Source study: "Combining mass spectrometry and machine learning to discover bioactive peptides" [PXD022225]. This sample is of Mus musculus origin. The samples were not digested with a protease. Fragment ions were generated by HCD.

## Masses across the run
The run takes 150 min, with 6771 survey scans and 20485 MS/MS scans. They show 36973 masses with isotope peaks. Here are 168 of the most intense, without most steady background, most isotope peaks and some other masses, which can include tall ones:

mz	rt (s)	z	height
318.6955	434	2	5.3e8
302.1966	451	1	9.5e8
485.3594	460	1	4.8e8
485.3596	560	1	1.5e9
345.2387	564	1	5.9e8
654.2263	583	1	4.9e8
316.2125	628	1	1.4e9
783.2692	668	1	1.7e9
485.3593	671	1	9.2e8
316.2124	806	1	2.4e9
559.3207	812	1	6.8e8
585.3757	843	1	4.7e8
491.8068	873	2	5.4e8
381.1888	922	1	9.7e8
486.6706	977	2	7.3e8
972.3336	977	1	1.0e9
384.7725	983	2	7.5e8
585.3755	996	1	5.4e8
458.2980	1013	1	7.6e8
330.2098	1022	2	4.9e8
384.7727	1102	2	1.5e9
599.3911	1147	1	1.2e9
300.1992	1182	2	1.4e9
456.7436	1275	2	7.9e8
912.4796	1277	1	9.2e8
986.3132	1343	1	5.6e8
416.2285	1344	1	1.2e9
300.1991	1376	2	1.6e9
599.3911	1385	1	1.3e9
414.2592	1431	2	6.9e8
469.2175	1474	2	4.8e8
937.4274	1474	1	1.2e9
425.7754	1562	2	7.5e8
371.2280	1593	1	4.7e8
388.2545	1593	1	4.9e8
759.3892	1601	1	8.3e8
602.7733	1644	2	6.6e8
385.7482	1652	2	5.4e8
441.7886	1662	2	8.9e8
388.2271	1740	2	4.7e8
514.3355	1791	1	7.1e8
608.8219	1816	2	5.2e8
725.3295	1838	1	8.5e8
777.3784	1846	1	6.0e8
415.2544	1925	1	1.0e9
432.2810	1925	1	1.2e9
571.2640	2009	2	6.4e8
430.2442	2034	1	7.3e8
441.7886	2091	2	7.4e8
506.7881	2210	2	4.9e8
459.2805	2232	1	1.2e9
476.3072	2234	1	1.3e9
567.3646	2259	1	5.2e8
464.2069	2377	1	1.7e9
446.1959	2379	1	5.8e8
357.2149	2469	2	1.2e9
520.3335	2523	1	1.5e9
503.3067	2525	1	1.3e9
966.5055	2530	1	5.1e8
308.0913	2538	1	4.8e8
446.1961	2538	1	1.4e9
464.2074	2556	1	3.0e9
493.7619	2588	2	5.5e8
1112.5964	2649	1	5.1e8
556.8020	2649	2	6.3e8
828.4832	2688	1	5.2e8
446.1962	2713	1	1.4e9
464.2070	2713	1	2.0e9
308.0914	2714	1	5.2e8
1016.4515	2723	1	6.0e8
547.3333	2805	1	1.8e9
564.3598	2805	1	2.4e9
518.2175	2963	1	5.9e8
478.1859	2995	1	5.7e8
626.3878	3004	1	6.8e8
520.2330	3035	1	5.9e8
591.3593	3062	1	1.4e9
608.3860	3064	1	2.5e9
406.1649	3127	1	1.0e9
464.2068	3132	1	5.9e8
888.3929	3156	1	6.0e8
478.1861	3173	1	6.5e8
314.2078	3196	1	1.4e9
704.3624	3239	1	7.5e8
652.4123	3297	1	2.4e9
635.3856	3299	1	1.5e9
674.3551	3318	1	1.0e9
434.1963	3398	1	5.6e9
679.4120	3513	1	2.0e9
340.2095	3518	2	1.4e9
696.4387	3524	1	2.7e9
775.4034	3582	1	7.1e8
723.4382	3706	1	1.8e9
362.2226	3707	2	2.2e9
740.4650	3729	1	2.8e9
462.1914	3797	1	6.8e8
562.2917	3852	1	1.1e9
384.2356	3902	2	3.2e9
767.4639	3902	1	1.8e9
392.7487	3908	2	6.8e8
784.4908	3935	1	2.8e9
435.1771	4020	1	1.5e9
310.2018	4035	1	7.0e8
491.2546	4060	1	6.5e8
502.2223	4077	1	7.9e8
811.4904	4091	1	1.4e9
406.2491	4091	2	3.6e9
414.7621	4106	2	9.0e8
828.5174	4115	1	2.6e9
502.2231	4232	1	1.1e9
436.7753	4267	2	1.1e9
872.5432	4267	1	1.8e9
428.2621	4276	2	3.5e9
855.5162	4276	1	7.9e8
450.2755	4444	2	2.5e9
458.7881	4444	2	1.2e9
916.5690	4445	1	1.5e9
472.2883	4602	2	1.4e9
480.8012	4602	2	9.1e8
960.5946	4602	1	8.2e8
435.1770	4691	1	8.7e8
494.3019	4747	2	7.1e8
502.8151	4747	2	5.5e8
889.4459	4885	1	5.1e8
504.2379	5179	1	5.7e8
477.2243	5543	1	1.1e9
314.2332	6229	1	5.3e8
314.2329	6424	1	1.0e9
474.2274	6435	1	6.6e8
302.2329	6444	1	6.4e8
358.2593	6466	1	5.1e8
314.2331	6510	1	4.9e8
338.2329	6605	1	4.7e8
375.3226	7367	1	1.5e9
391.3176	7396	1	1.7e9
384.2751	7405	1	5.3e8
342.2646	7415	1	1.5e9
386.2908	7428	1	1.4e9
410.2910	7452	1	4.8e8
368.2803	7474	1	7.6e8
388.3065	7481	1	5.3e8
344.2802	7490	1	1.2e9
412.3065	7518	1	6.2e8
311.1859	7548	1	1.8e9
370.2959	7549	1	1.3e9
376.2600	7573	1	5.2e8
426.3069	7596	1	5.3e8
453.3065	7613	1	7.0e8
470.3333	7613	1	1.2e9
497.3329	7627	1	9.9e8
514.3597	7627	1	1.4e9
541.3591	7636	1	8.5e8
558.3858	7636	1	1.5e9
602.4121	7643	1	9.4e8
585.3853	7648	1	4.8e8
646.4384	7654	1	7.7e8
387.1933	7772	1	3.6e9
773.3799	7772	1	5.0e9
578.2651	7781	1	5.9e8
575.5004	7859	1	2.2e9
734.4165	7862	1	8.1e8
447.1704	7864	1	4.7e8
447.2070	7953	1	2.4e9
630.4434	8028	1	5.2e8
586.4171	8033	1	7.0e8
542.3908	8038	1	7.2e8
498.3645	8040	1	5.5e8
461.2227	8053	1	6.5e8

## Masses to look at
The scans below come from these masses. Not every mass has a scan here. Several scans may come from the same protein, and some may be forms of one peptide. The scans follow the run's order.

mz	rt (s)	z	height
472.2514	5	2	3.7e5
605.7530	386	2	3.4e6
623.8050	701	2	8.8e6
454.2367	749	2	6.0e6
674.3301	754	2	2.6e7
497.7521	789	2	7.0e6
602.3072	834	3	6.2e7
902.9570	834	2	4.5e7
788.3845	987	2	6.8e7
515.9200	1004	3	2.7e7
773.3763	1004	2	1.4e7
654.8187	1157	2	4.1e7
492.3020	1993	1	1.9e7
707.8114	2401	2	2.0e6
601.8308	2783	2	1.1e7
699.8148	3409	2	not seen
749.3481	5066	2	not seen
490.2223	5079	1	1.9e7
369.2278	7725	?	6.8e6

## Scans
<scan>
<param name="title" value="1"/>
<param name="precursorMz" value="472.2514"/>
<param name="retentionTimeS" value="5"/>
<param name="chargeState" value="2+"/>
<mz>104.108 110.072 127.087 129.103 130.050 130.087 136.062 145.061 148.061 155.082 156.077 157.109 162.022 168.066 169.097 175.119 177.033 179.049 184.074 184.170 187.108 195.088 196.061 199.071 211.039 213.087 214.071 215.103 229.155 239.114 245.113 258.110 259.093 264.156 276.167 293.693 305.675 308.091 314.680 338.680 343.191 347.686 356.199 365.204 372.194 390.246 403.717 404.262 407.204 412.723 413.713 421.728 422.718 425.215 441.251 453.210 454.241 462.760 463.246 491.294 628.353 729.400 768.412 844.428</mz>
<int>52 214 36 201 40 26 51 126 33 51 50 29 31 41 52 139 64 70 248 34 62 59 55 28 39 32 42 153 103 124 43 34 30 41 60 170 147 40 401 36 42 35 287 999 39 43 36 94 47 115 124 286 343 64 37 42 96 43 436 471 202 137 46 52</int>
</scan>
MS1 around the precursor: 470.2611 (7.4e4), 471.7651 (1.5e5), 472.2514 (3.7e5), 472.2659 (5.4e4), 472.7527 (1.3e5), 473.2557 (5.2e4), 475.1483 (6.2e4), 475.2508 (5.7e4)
Annotated peaks: 276.17 [y(2)], 404.26 [y(3)], 491.29 [y(4)], 628.35 [y(5)], 314.68 [y(5)²⁺], 729.40 [y(6)], 365.20 [y(6)²⁺], 844.43 [y(7)], 422.72 [y(7)²⁺], 215.10 [b(2)], 453.21 [b(4)], 412.72 [b(7)²⁺], 305.68 [y(5)-H2O²⁺], 356.20 [y(6)-H2O²⁺], 413.71 [y(7)-H2O²⁺], 403.72 [b(7)-H2O²⁺], 187.11 [a(2)], 425.22 [a(4)], 463.25 [prec-H2O²⁺], 239.11 [int TH], 454.24 [int THSK], 110.07 [Imm-H]
Putative peptide: VDTHSKRT
Reliability: 99%
Alternatives: -

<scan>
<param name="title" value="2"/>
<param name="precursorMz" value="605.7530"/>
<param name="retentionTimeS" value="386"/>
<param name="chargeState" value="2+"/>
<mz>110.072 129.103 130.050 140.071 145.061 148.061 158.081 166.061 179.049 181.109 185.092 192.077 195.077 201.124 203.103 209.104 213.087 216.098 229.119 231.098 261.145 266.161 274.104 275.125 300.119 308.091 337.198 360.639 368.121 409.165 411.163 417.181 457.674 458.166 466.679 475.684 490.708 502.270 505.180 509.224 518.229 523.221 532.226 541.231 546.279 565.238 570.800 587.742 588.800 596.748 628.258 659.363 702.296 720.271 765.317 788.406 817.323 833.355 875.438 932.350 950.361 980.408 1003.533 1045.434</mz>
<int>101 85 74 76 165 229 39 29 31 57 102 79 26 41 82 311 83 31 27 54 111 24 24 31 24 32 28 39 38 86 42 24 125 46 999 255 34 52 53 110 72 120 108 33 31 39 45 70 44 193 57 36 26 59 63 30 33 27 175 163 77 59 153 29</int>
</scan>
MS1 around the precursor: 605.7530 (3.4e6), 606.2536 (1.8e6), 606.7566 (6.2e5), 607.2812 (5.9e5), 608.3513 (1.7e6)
Annotated peaks: 148.06 [y(1)], 261.15 [y(2)], 628.26 [y(5)], 765.32 [y(6)], 980.41 [y(8)], 490.71 [y(8)²⁺], 541.23 [y(9)²⁺], 231.10 [b(2)], 950.36 [b(8)], 475.68 [b(8)²⁺], 532.23 [b(9)²⁺], 130.05 [y(1)-H2O], 213.09 [b(2)-H2O], 300.12 [b(3)-H2O], 565.24 [b(5)-H2O], 702.30 [b(6)-H2O], 817.32 [b(7)-H2O], 409.17 [b(7)-H2O²⁺], 932.35 [b(8)-H2O], 466.68 [b(8)-H2O²⁺], 1045.43 [b(9)-H2O], 523.22 [b(9)-H2O²⁺], 203.10 [a(2)], 596.75 [prec-H2O²⁺], 201.12 [int DL-CO], 216.10 [int SQ], 229.12 [int DL], 275.13 [int HH], 368.12 [int HDD], 505.18 [int HHDD], 110.07 [Imm-H]
Putative peptide: ETSQHHDDLE
Reliability: 99%
Alternatives: -
Likely also present: AHKSEIAHRY (2+), giving 209.10 [b(2)], 337.20 [b(3)], 546.28 [y(4)], 659.36 [y(5)], 788.41 [y(6)], 875.44 [y(7)], 1003.53 [y(8)]

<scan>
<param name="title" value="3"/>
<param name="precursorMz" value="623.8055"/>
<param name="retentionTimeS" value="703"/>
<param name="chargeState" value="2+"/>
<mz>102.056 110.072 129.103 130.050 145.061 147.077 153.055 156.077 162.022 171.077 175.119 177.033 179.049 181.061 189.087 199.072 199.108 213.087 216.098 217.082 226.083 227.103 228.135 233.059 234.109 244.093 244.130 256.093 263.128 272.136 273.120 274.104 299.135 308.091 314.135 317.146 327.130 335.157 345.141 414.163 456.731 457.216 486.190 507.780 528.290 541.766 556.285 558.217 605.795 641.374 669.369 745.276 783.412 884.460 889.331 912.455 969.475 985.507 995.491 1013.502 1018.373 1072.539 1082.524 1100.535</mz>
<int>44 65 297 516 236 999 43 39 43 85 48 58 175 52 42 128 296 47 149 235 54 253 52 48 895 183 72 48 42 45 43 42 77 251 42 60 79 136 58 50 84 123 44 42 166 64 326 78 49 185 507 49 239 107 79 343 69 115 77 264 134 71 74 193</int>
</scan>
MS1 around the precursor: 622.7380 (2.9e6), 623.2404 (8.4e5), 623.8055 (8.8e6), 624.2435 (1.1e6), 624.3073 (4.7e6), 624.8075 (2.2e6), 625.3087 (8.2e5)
Annotated peaks: 147.08 [y(1)], 234.11 [y(2)], 335.16 [y(3)], 272.14 [b(2)], 457.22 [b(4)], 556.29 [b(5)], 669.37 [b(6)], 783.41 [b(7)], 912.46 [b(8)], 456.73 [b(8)²⁺], 1013.50 [b(9)], 1100.54 [b(10)], 130.05 [y(1)-NH3], 216.10 [y(2)-H2O], 217.08 [y(2)-NH3], 317.15 [y(3)-H2O], 995.49 [b(9)-H2O], 1082.52 [b(10)-H2O], 541.77 [b(10)-H2O²⁺], 528.29 [a(5)], 641.37 [a(6)], 884.46 [a(8)], 985.51 [a(9)], 1072.54 [a(10)], 171.08 [int TS-H2O], 189.09 [int TS], 226.08 [int NE-H2O], 228.14 [int QV], 244.09 [int NE], 327.13 [int NET-H2O], 345.14 [int NET], 102.06 [Imm-E]
Putative peptide: RDGQVINETSQ
Reliability: 99%
Alternatives: -

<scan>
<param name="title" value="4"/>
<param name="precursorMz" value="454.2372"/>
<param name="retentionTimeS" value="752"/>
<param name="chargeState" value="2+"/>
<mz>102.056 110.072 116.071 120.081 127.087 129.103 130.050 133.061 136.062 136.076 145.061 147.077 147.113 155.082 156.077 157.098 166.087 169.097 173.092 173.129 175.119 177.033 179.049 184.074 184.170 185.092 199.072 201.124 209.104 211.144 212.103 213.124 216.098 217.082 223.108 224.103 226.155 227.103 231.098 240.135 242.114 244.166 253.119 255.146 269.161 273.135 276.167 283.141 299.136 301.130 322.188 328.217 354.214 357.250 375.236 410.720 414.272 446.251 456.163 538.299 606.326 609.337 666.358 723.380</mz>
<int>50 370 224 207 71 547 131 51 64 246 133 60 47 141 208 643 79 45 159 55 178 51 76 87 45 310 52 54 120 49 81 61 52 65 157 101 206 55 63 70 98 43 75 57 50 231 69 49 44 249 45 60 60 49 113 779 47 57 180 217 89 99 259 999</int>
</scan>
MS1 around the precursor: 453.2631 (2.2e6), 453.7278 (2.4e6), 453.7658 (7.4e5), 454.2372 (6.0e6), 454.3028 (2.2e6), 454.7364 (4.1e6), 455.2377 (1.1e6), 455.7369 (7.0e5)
Annotated peaks: 175.12 [y(1)], 276.17 [y(2)], 375.24 [y(3)], 538.30 [y(4)], 609.34 [y(5)], 666.36 [y(6)], 723.38 [y(7)], 410.72 [y(8)²⁺], 185.09 [b(2)], 242.11 [b(3)], 299.14 [b(4)], 224.10 [b(3)-H2O], 157.10 [a(2)], 127.09 [int PG-CO], 155.08 [int PG], 173.13 [int VT-CO], 201.12 [int VT], 212.10 [int PGG], 283.14 [int PGGA], 136.08 [Imm-Y]
Putative peptide: SPGGAYVTR
Reliability: 99%
Alternatives: -

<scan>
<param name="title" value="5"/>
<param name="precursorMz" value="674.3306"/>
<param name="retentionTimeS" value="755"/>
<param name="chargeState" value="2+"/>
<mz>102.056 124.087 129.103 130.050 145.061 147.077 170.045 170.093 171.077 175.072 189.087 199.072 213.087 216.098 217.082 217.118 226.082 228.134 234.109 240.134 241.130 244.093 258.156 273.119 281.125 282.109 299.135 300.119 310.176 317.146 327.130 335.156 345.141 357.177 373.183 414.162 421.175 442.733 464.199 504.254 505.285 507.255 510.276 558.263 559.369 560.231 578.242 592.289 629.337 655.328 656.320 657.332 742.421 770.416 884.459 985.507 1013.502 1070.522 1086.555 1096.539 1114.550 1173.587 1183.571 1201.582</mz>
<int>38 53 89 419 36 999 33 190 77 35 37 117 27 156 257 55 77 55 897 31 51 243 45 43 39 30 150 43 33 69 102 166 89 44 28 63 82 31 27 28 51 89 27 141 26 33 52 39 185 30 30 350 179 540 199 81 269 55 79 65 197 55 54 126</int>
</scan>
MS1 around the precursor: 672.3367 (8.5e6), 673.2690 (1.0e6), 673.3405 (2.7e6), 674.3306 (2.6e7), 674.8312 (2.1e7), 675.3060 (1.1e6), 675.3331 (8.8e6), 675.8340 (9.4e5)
Relative to scan 3, the neutral mass is about 101.05 Da heavier. Shared peaks include that scan's y(1), y(2) and y(3). Shifted by that mass: that scan's b(2) to 373.18 (b(3) here), b(4) to 558.26 (b(5) here), b(5) to 657.33 (b(6) here), b(6) to 770.42 (b(7) here), b(7) to 884.46 (b(8) here).
Annotated peaks: 147.08 [y(1)], 234.11 [y(2)], 335.16 [y(3)], 464.20 [y(4)], 578.24 [y(5)], 258.16 [b(2)], 373.18 [b(3)], 558.26 [b(5)], 657.33 [b(6)], 770.42 [b(7)], 884.46 [b(8)], 442.73 [b(8)²⁺], 1013.50 [b(9)], 507.26 [b(9)²⁺], 1114.55 [b(10)], 1201.58 [b(11)], 130.05 [y(1)-NH3], 216.10 [y(2)-H2O], 217.08 [y(2)-NH3], 317.15 [y(3)-H2O], 560.23 [y(5)-H2O], 241.13 [b(2)-NH3], 1096.54 [b(10)-H2O], 1183.57 [b(11)-H2O], 592.29 [b(11)-H2O²⁺], 629.34 [a(6)], 742.42 [a(7)], 985.51 [a(9)], 1086.56 [a(10)], 1173.59 [a(11)], 171.08 [int TS-H2O], 189.09 [int TS], 226.08 [int NE-H2O], 228.13 [int QV], 244.09 [int NE], 327.13 [int NET-H2O], 345.14 [int NET], 357.18 [int INE], 102.06 [Imm-E]
Putative peptide: TRDGQVINETSQ
Reliability: 99%
Alternatives: -

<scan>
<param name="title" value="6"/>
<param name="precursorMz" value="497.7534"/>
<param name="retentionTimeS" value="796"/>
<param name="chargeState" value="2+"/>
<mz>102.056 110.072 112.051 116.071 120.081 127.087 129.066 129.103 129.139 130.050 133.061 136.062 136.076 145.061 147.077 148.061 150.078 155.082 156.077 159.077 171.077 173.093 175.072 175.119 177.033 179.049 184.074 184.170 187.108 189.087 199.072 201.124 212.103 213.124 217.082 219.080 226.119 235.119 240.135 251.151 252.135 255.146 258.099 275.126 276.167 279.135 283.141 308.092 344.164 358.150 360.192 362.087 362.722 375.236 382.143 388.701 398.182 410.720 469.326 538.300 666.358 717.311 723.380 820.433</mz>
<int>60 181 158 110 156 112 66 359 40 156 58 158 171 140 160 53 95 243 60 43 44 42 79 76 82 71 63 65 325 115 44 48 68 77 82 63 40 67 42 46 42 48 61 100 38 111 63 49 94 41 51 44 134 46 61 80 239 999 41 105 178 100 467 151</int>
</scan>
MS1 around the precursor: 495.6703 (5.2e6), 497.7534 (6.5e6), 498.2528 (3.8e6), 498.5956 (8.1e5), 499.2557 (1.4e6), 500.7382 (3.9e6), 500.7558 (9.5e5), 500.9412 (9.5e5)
Relative to scan 4, this peptide measures about 87.03 Da heavier. The peaks in common include scan 4's y(1), y(2), y(3), y(4), y(6), y(7) and y(8)²⁺.
Annotated peaks: 175.12 [y(1)], 276.17 [y(2)], 375.24 [y(3)], 538.30 [y(4)], 666.36 [y(6)], 723.38 [y(7)], 820.43 [y(8)], 410.72 [y(8)²⁺], 175.07 [b(2)], 147.08 [a(2)], 212.10 [int PGG], 283.14 [int PGGA], 136.08 [Imm-Y]
Putative peptide: SSPGGAYVTR
Reliability: 99%
Alternatives: -

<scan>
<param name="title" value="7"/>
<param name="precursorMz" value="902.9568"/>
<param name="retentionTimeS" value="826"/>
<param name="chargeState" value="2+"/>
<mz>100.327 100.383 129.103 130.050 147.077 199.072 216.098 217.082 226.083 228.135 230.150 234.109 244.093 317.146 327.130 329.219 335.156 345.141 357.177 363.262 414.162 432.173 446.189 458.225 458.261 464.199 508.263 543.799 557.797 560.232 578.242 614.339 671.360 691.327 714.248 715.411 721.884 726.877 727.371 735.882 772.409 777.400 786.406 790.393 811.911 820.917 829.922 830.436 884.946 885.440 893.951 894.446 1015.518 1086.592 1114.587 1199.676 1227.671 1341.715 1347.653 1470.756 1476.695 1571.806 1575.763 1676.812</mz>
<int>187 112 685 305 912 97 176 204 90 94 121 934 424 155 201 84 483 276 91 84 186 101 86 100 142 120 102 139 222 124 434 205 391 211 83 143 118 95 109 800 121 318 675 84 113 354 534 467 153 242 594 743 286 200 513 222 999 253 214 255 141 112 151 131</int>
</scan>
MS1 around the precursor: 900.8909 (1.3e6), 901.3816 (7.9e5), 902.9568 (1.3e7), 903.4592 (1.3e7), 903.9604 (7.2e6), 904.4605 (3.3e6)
Relative to scan 5, this peptide measures about 457.25 Da heavier. The peaks in common include that scan's y(1), y(2), y(3), y(4) and y(5). Moved by the same mass: scan 5's b(2) to 715.41 (b(6) here), b(3) to 830.44 (b(7) here), b(5) to 1015.52 (b(9) here), b(6) to 1114.59 (b(10) here), b(7) to 1227.67 (b(11) here).
Annotated peaks: 147.08 [y(1)], 234.11 [y(2)], 335.16 [y(3)], 464.20 [y(4)], 578.24 [y(5)], 691.33 [y(6)], 790.39 [y(7)], 1347.65 [y(12)], 1476.70 [y(13)], 1575.76 [y(14)], 1676.81 [y(15)], 230.15 [b(2)], 329.22 [b(3)], 458.26 [b(4)], 715.41 [b(6)], 830.44 [b(7)], 1015.52 [b(9)], 508.26 [b(9)²⁺], 1114.59 [b(10)], 557.80 [b(10)²⁺], 1227.67 [b(11)], 614.34 [b(11)²⁺], 1341.72 [b(12)], 671.36 [b(12)²⁺], 1470.76 [b(13)], 735.88 [b(13)²⁺], 1571.81 [b(14)], 786.41 [b(14)²⁺], 829.92 [b(15)²⁺], 130.05 [y(1)-NH3], 216.10 [y(2)-H2O], 217.08 [y(2)-NH3], 317.15 [y(3)-H2O], 446.19 [y(4)-H2O], 560.23 [y(5)-H2O], 726.88 [b(13)-H2O²⁺], 727.37 [b(13)-NH3²⁺], 777.40 [b(14)-H2O²⁺], 820.92 [b(15)-H2O²⁺], 1086.59 [a(10)], 1199.68 [a(11)], 893.95 [prec-H2O²⁺], 894.45 [prec-NH3²⁺], 226.08 [int NE-H2O], 228.14 [int QV], 244.09 [int NE], 327.13 [int NET-H2O], 345.14 [int NET], 357.18 [int INE], 432.17 [int NETS], 458.23 [int INET]
Putative peptide: KTVETRDGQVINETSQ
Reliability: 99%
Alternatives: -

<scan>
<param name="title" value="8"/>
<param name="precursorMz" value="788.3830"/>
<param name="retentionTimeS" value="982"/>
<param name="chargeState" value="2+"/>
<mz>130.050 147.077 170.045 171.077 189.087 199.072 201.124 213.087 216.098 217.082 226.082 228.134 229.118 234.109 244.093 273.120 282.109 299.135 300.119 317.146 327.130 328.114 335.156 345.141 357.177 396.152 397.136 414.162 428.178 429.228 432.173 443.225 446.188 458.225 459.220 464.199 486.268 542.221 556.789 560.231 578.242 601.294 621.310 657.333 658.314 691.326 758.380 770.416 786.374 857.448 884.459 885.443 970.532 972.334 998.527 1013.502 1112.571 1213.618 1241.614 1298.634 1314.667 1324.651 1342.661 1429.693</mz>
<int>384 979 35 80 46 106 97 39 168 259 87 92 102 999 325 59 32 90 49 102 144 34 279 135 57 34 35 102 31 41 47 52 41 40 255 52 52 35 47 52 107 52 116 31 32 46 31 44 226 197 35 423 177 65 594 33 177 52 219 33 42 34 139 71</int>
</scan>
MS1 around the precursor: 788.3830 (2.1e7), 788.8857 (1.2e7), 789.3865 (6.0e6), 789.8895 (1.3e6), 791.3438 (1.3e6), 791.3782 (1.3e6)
Compared with scan 5, the neutral mass is about 228.10 Da heavier. The peaks in common include scan 5's y(1), y(2), y(3), y(4) and y(5). Shifted by that mass: scan 5's b(2) to 486.27 (b(4) here), b(3) to 601.29 (b(5) here), b(5) to 786.37 (b(7) here), b(6) to 885.44 (b(8) here), b(7) to 998.53 (b(9) here).
Annotated peaks: 147.08 [y(1)], 234.11 [y(2)], 335.16 [y(3)], 464.20 [y(4)], 578.24 [y(5)], 691.33 [y(6)], 229.12 [b(2)], 486.27 [b(4)], 601.29 [b(5)], 658.31 [b(6)], 786.37 [b(7)], 885.44 [b(8)], 443.23 [b(8)²⁺], 998.53 [b(9)], 1112.57 [b(10)], 556.79 [b(10)²⁺], 1241.61 [b(11)], 621.31 [b(11)²⁺], 1342.66 [b(12)], 1429.69 [b(13)], 130.05 [y(1)-NH3], 216.10 [y(2)-H2O], 217.08 [y(2)-NH3], 317.15 [y(3)-H2O], 446.19 [y(4)-H2O], 560.23 [y(5)-H2O], 1324.65 [b(12)-H2O], 201.12 [a(2)], 758.38 [a(7)], 857.45 [a(8)], 970.53 [a(9)], 1213.62 [a(11)], 1314.67 [a(12)], 171.08 [int TS-H2O], 189.09 [int TS], 226.08 [int NE-H2O], 228.13 [int QV], 244.09 [int NE], 327.13 [int NET-H2O], 345.14 [int NET], 357.18 [int INE], 432.17 [int NETS], 458.23 [int INET]
Putative peptide: VETRDGQVINETSQ
Reliability: 99%
Alternatives: -

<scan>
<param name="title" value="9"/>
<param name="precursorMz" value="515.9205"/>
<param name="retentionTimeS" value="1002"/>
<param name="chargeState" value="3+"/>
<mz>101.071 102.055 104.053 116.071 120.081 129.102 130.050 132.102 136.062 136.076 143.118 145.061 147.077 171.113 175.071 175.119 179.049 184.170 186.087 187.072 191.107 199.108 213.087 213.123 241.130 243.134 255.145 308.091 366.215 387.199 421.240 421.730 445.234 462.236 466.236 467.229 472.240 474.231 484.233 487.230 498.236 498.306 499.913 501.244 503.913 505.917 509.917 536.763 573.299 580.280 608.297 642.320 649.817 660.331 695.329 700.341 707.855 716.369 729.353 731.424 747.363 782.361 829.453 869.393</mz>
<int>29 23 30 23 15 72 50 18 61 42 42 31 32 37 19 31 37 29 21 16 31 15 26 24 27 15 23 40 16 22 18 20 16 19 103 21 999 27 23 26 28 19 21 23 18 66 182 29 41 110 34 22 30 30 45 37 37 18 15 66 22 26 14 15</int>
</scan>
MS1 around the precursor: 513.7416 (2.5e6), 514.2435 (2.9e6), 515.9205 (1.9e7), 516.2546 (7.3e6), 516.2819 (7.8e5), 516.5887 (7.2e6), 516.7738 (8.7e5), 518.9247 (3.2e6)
Annotated peaks: 487.23 [y(8)²⁺], 536.76 [y(9)²⁺], 580.28 [y(10)²⁺], 130.05 [b(1)], 387.20 [b(3)], 474.23 [b(4)], 573.30 [b(5)], 660.33 [b(6)], 747.36 [b(7)], 445.23 [y(3)-NH3], 608.30 [y(4)-NH3], 695.33 [y(5)-NH3], 782.36 [y(6)-NH3], 869.39 [y(7)-NH3], 649.82 [y(11)-NH3²⁺], 700.34 [y(12)-NH3²⁺], 213.09 [b(2)-H2O], 642.32 [b(6)-H2O], 729.35 [b(7)-H2O], 102.06 [a(1)], 509.92 [prec-H2O³⁺], 104.05 [Imm-M], 136.08 [Imm-Y]
Putative peptide: (+42.01)-STRSVSSSSYRRM
Reliability: 99%
Alternatives: -

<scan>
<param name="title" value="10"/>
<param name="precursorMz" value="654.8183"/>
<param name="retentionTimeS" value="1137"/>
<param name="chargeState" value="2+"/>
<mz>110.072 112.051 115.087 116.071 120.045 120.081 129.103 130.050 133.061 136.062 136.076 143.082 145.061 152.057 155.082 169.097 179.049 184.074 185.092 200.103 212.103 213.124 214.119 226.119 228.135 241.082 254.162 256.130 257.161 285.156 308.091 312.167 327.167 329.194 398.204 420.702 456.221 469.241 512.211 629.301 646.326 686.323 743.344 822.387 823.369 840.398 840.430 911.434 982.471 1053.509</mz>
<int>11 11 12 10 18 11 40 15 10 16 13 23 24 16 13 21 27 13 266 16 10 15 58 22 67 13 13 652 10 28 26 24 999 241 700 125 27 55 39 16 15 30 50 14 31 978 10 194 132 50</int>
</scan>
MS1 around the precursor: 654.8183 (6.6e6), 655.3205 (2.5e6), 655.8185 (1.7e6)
Annotated peaks: 329.19 [y(3)], 629.30 [y(7)], 686.32 [y(8)], 743.34 [y(9)], 840.40 [y(10)], 420.70 [y(10)²⁺], 911.43 [y(11)], 456.22 [y(11)²⁺], 982.47 [y(12)], 1053.51 [y(13)], 185.09 [b(2)], 256.13 [b(3)], 327.17 [b(4)], 398.20 [b(5)], 469.24 [b(6)], 312.17 [y(3)-NH3], 822.39 [y(10)-H2O], 823.37 [y(10)-NH3], 228.14 [a(3)], 115.09 [int AA-CO], 143.08 [int AA], 155.08 [int PG], 169.10 [int AP], 212.10 [int PGG], 214.12 [int AAA], 226.12 [int APG], 254.16 [int PR], 285.16 [int AAAA]
Putative peptide: (+42.01)-AAAAAAPGGGGGEPRG
Reliability: 99%
Alternatives: -

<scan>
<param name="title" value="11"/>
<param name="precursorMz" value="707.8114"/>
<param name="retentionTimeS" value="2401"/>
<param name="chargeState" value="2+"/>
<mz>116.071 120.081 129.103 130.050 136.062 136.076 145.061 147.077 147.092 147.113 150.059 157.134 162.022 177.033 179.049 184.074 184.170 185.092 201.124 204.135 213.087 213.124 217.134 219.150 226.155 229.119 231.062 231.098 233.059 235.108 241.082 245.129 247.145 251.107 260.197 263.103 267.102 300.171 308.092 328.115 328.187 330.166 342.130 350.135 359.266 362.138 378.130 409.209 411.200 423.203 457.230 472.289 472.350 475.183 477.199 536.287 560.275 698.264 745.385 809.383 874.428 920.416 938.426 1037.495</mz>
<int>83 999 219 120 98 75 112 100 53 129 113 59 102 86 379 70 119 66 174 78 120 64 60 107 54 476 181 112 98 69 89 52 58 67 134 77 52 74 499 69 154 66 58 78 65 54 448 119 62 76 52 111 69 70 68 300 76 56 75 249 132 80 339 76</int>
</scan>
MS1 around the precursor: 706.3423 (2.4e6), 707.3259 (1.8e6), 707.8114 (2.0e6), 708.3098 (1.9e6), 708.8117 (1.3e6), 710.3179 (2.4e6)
Annotated peaks: 267.10 [y(2)], 423.20 [y(3)], 536.29 [y(4)], 809.38 [y(7)], 938.43 [y(8)], 1037.50 [y(9)], 231.06 [b(2)], 378.13 [b(3)], 477.20 [b(4)], 472.29 [y(4)-CH4SO], 745.39 [y(7)-CH4SO], 874.43 [y(8)-CH4SO], 920.42 [y(8)-H2O], 350.14 [a(3)], 330.17 [int VET], 120.08 [Imm-F]
Putative peptide: DDFVETGDIRTM(+15.99)
Reliability: 99%
Alternatives: -

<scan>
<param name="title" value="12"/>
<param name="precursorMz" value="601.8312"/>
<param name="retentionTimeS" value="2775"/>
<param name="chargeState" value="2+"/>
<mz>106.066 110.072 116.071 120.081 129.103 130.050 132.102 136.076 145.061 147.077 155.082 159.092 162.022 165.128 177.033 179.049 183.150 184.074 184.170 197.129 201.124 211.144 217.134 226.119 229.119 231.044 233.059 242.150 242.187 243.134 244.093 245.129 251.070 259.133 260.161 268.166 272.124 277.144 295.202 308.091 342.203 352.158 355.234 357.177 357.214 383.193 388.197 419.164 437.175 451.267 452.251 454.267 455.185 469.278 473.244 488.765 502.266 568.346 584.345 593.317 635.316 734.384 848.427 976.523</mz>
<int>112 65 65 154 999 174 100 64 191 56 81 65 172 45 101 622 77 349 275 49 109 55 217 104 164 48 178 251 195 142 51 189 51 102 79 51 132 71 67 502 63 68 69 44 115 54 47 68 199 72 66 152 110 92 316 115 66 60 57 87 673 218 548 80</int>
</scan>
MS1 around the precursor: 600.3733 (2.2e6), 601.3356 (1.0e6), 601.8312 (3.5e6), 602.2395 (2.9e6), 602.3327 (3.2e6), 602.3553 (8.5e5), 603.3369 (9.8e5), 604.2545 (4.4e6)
Annotated peaks: 635.32 [y(5)], 734.38 [y(6)], 848.43 [y(7)], 976.52 [y(8)], 488.77 [y(8)²⁺], 355.23 [b(3)], 469.28 [b(4)], 568.35 [b(5)], 130.05 [y(1)-H2O], 451.27 [b(4)-H2O], 452.25 [b(4)-NH3], 593.32 [prec-NH3²⁺], 120.08 [Imm-F]
Putative peptide: (+42.01)-ALKNVPFRSE
Reliability: 90%
Alternatives: -

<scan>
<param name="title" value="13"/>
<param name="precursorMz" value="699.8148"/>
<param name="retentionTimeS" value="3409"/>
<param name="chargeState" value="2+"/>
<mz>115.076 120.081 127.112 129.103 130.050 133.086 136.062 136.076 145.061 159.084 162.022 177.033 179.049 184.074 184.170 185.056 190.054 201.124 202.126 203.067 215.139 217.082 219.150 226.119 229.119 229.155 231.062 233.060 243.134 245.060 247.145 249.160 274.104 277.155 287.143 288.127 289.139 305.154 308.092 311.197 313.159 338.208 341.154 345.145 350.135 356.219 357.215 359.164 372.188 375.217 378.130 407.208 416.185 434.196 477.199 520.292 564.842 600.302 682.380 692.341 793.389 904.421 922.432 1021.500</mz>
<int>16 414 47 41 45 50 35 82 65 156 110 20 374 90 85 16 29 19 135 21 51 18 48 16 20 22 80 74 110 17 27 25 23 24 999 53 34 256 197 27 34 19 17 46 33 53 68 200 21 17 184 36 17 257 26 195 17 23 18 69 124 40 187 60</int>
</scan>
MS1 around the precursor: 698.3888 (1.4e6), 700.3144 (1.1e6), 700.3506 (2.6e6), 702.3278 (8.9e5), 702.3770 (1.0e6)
Relative to scan 11, this peptide measures about 15.99 Da lighter. Recurring here: scan 11's b(2), b(3) and b(4). Moved by the same mass: scan 11's y(3) to 407.21, y(4) to 520.29, y(7) to 793.39, y(8) to 922.43, y(9) to 1021.50.
Annotated peaks: 407.21 [y(3)], 520.29 [y(4)], 692.34 [y(6)], 793.39 [y(7)], 922.43 [y(8)], 1021.50 [y(9)], 231.06 [b(2)], 378.13 [b(3)], 477.20 [b(4)], 904.42 [y(8)-H2O], 203.07 [a(2)], 350.14 [a(3)], 274.10 [int TGD], 120.08 [Imm-F]
Putative peptide: DDFVETGDIRTM
Reliability: 99%
Alternatives: -

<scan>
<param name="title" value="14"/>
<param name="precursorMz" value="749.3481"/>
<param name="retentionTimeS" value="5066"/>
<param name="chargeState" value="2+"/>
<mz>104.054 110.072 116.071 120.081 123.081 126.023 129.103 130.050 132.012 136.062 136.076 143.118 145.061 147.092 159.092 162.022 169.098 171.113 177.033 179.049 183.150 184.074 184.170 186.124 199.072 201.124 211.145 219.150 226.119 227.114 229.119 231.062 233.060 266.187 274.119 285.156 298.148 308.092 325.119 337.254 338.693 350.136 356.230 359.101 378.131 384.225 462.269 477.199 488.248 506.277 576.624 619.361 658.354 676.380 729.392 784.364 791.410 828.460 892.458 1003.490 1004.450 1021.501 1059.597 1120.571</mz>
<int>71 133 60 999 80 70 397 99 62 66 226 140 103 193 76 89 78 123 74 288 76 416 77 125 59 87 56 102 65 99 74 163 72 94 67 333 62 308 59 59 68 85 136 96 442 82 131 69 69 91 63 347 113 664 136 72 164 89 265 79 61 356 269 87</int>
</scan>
Relative to scan 13, the neutral mass is about 99.07 Da heavier. Recurring here: that scan's b(2), b(3) and b(4). Shifted by that mass: scan 13's y(3) to 506.28 (y(4) here), y(4) to 619.36 (y(5) here), y(6) to 791.41 (y(7) here), y(7) to 892.46 (y(8) here), y(8) to 1021.50 (y(9) here).
Annotated peaks: 506.28 [y(4)], 619.36 [y(5)], 791.41 [y(7)], 892.46 [y(8)], 1021.50 [y(9)], 1120.57 [y(10)], 231.06 [b(2)], 378.13 [b(3)], 477.20 [b(4)], 1003.49 [y(9)-H2O], 350.14 [a(3)], 104.05 [Imm-M], 120.08 [Imm-F]
Putative peptide: DDFVETGDIRTMV
Reliability: 98%
Alternatives: -

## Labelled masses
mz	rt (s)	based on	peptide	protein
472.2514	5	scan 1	VDTHSKRT	Vim
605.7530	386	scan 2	ETSQHHDDLE	Vim
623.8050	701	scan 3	RDGQVINETSQ	Vim
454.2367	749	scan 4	SPGGAYVTR	Vim
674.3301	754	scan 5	TRDGQVINETSQ	Vim
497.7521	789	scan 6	SSPGGAYVTR	Vim
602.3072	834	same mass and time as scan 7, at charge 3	KTVETRDGQVINETSQ	Vim
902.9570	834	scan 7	KTVETRDGQVINETSQ	Vim
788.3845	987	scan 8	VETRDGQVINETSQ	Vim
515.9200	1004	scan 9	(+42.01)-STRSVSSSSYRRM	Vim
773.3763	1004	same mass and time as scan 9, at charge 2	(+42.01)-STRSVSSSSYRRM	Vim
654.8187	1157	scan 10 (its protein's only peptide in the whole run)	(+42.01)-AAAAAAPGGGGGEPRG	Mapk3 (rests on one peptide)
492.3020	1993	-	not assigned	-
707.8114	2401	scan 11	DDFVETGDIRTM(+15.99)	Scarb2
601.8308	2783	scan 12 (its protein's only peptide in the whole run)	(+42.01)-ALKNVPFRSE	Lcp2 (rests on one peptide)
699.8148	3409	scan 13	DDFVETGDIRTM	Scarb2
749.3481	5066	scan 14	DDFVETGDIRTMV	Scarb2
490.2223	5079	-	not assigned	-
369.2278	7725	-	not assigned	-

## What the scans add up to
- Scans 1, 2, 3, 4, 5, 6, 7, 8 and 9: 9 peptides of Vimentin (Vim, P20152). These scans cover residues 2-14, 55-64, 434-441 and 445-466 of its 466 residues.
- Scans 11, 13 and 14: 2 peptides of Lysosome membrane protein 2 (Scarb2, O35114). These scans cover residues 393-405 of its 478 residues.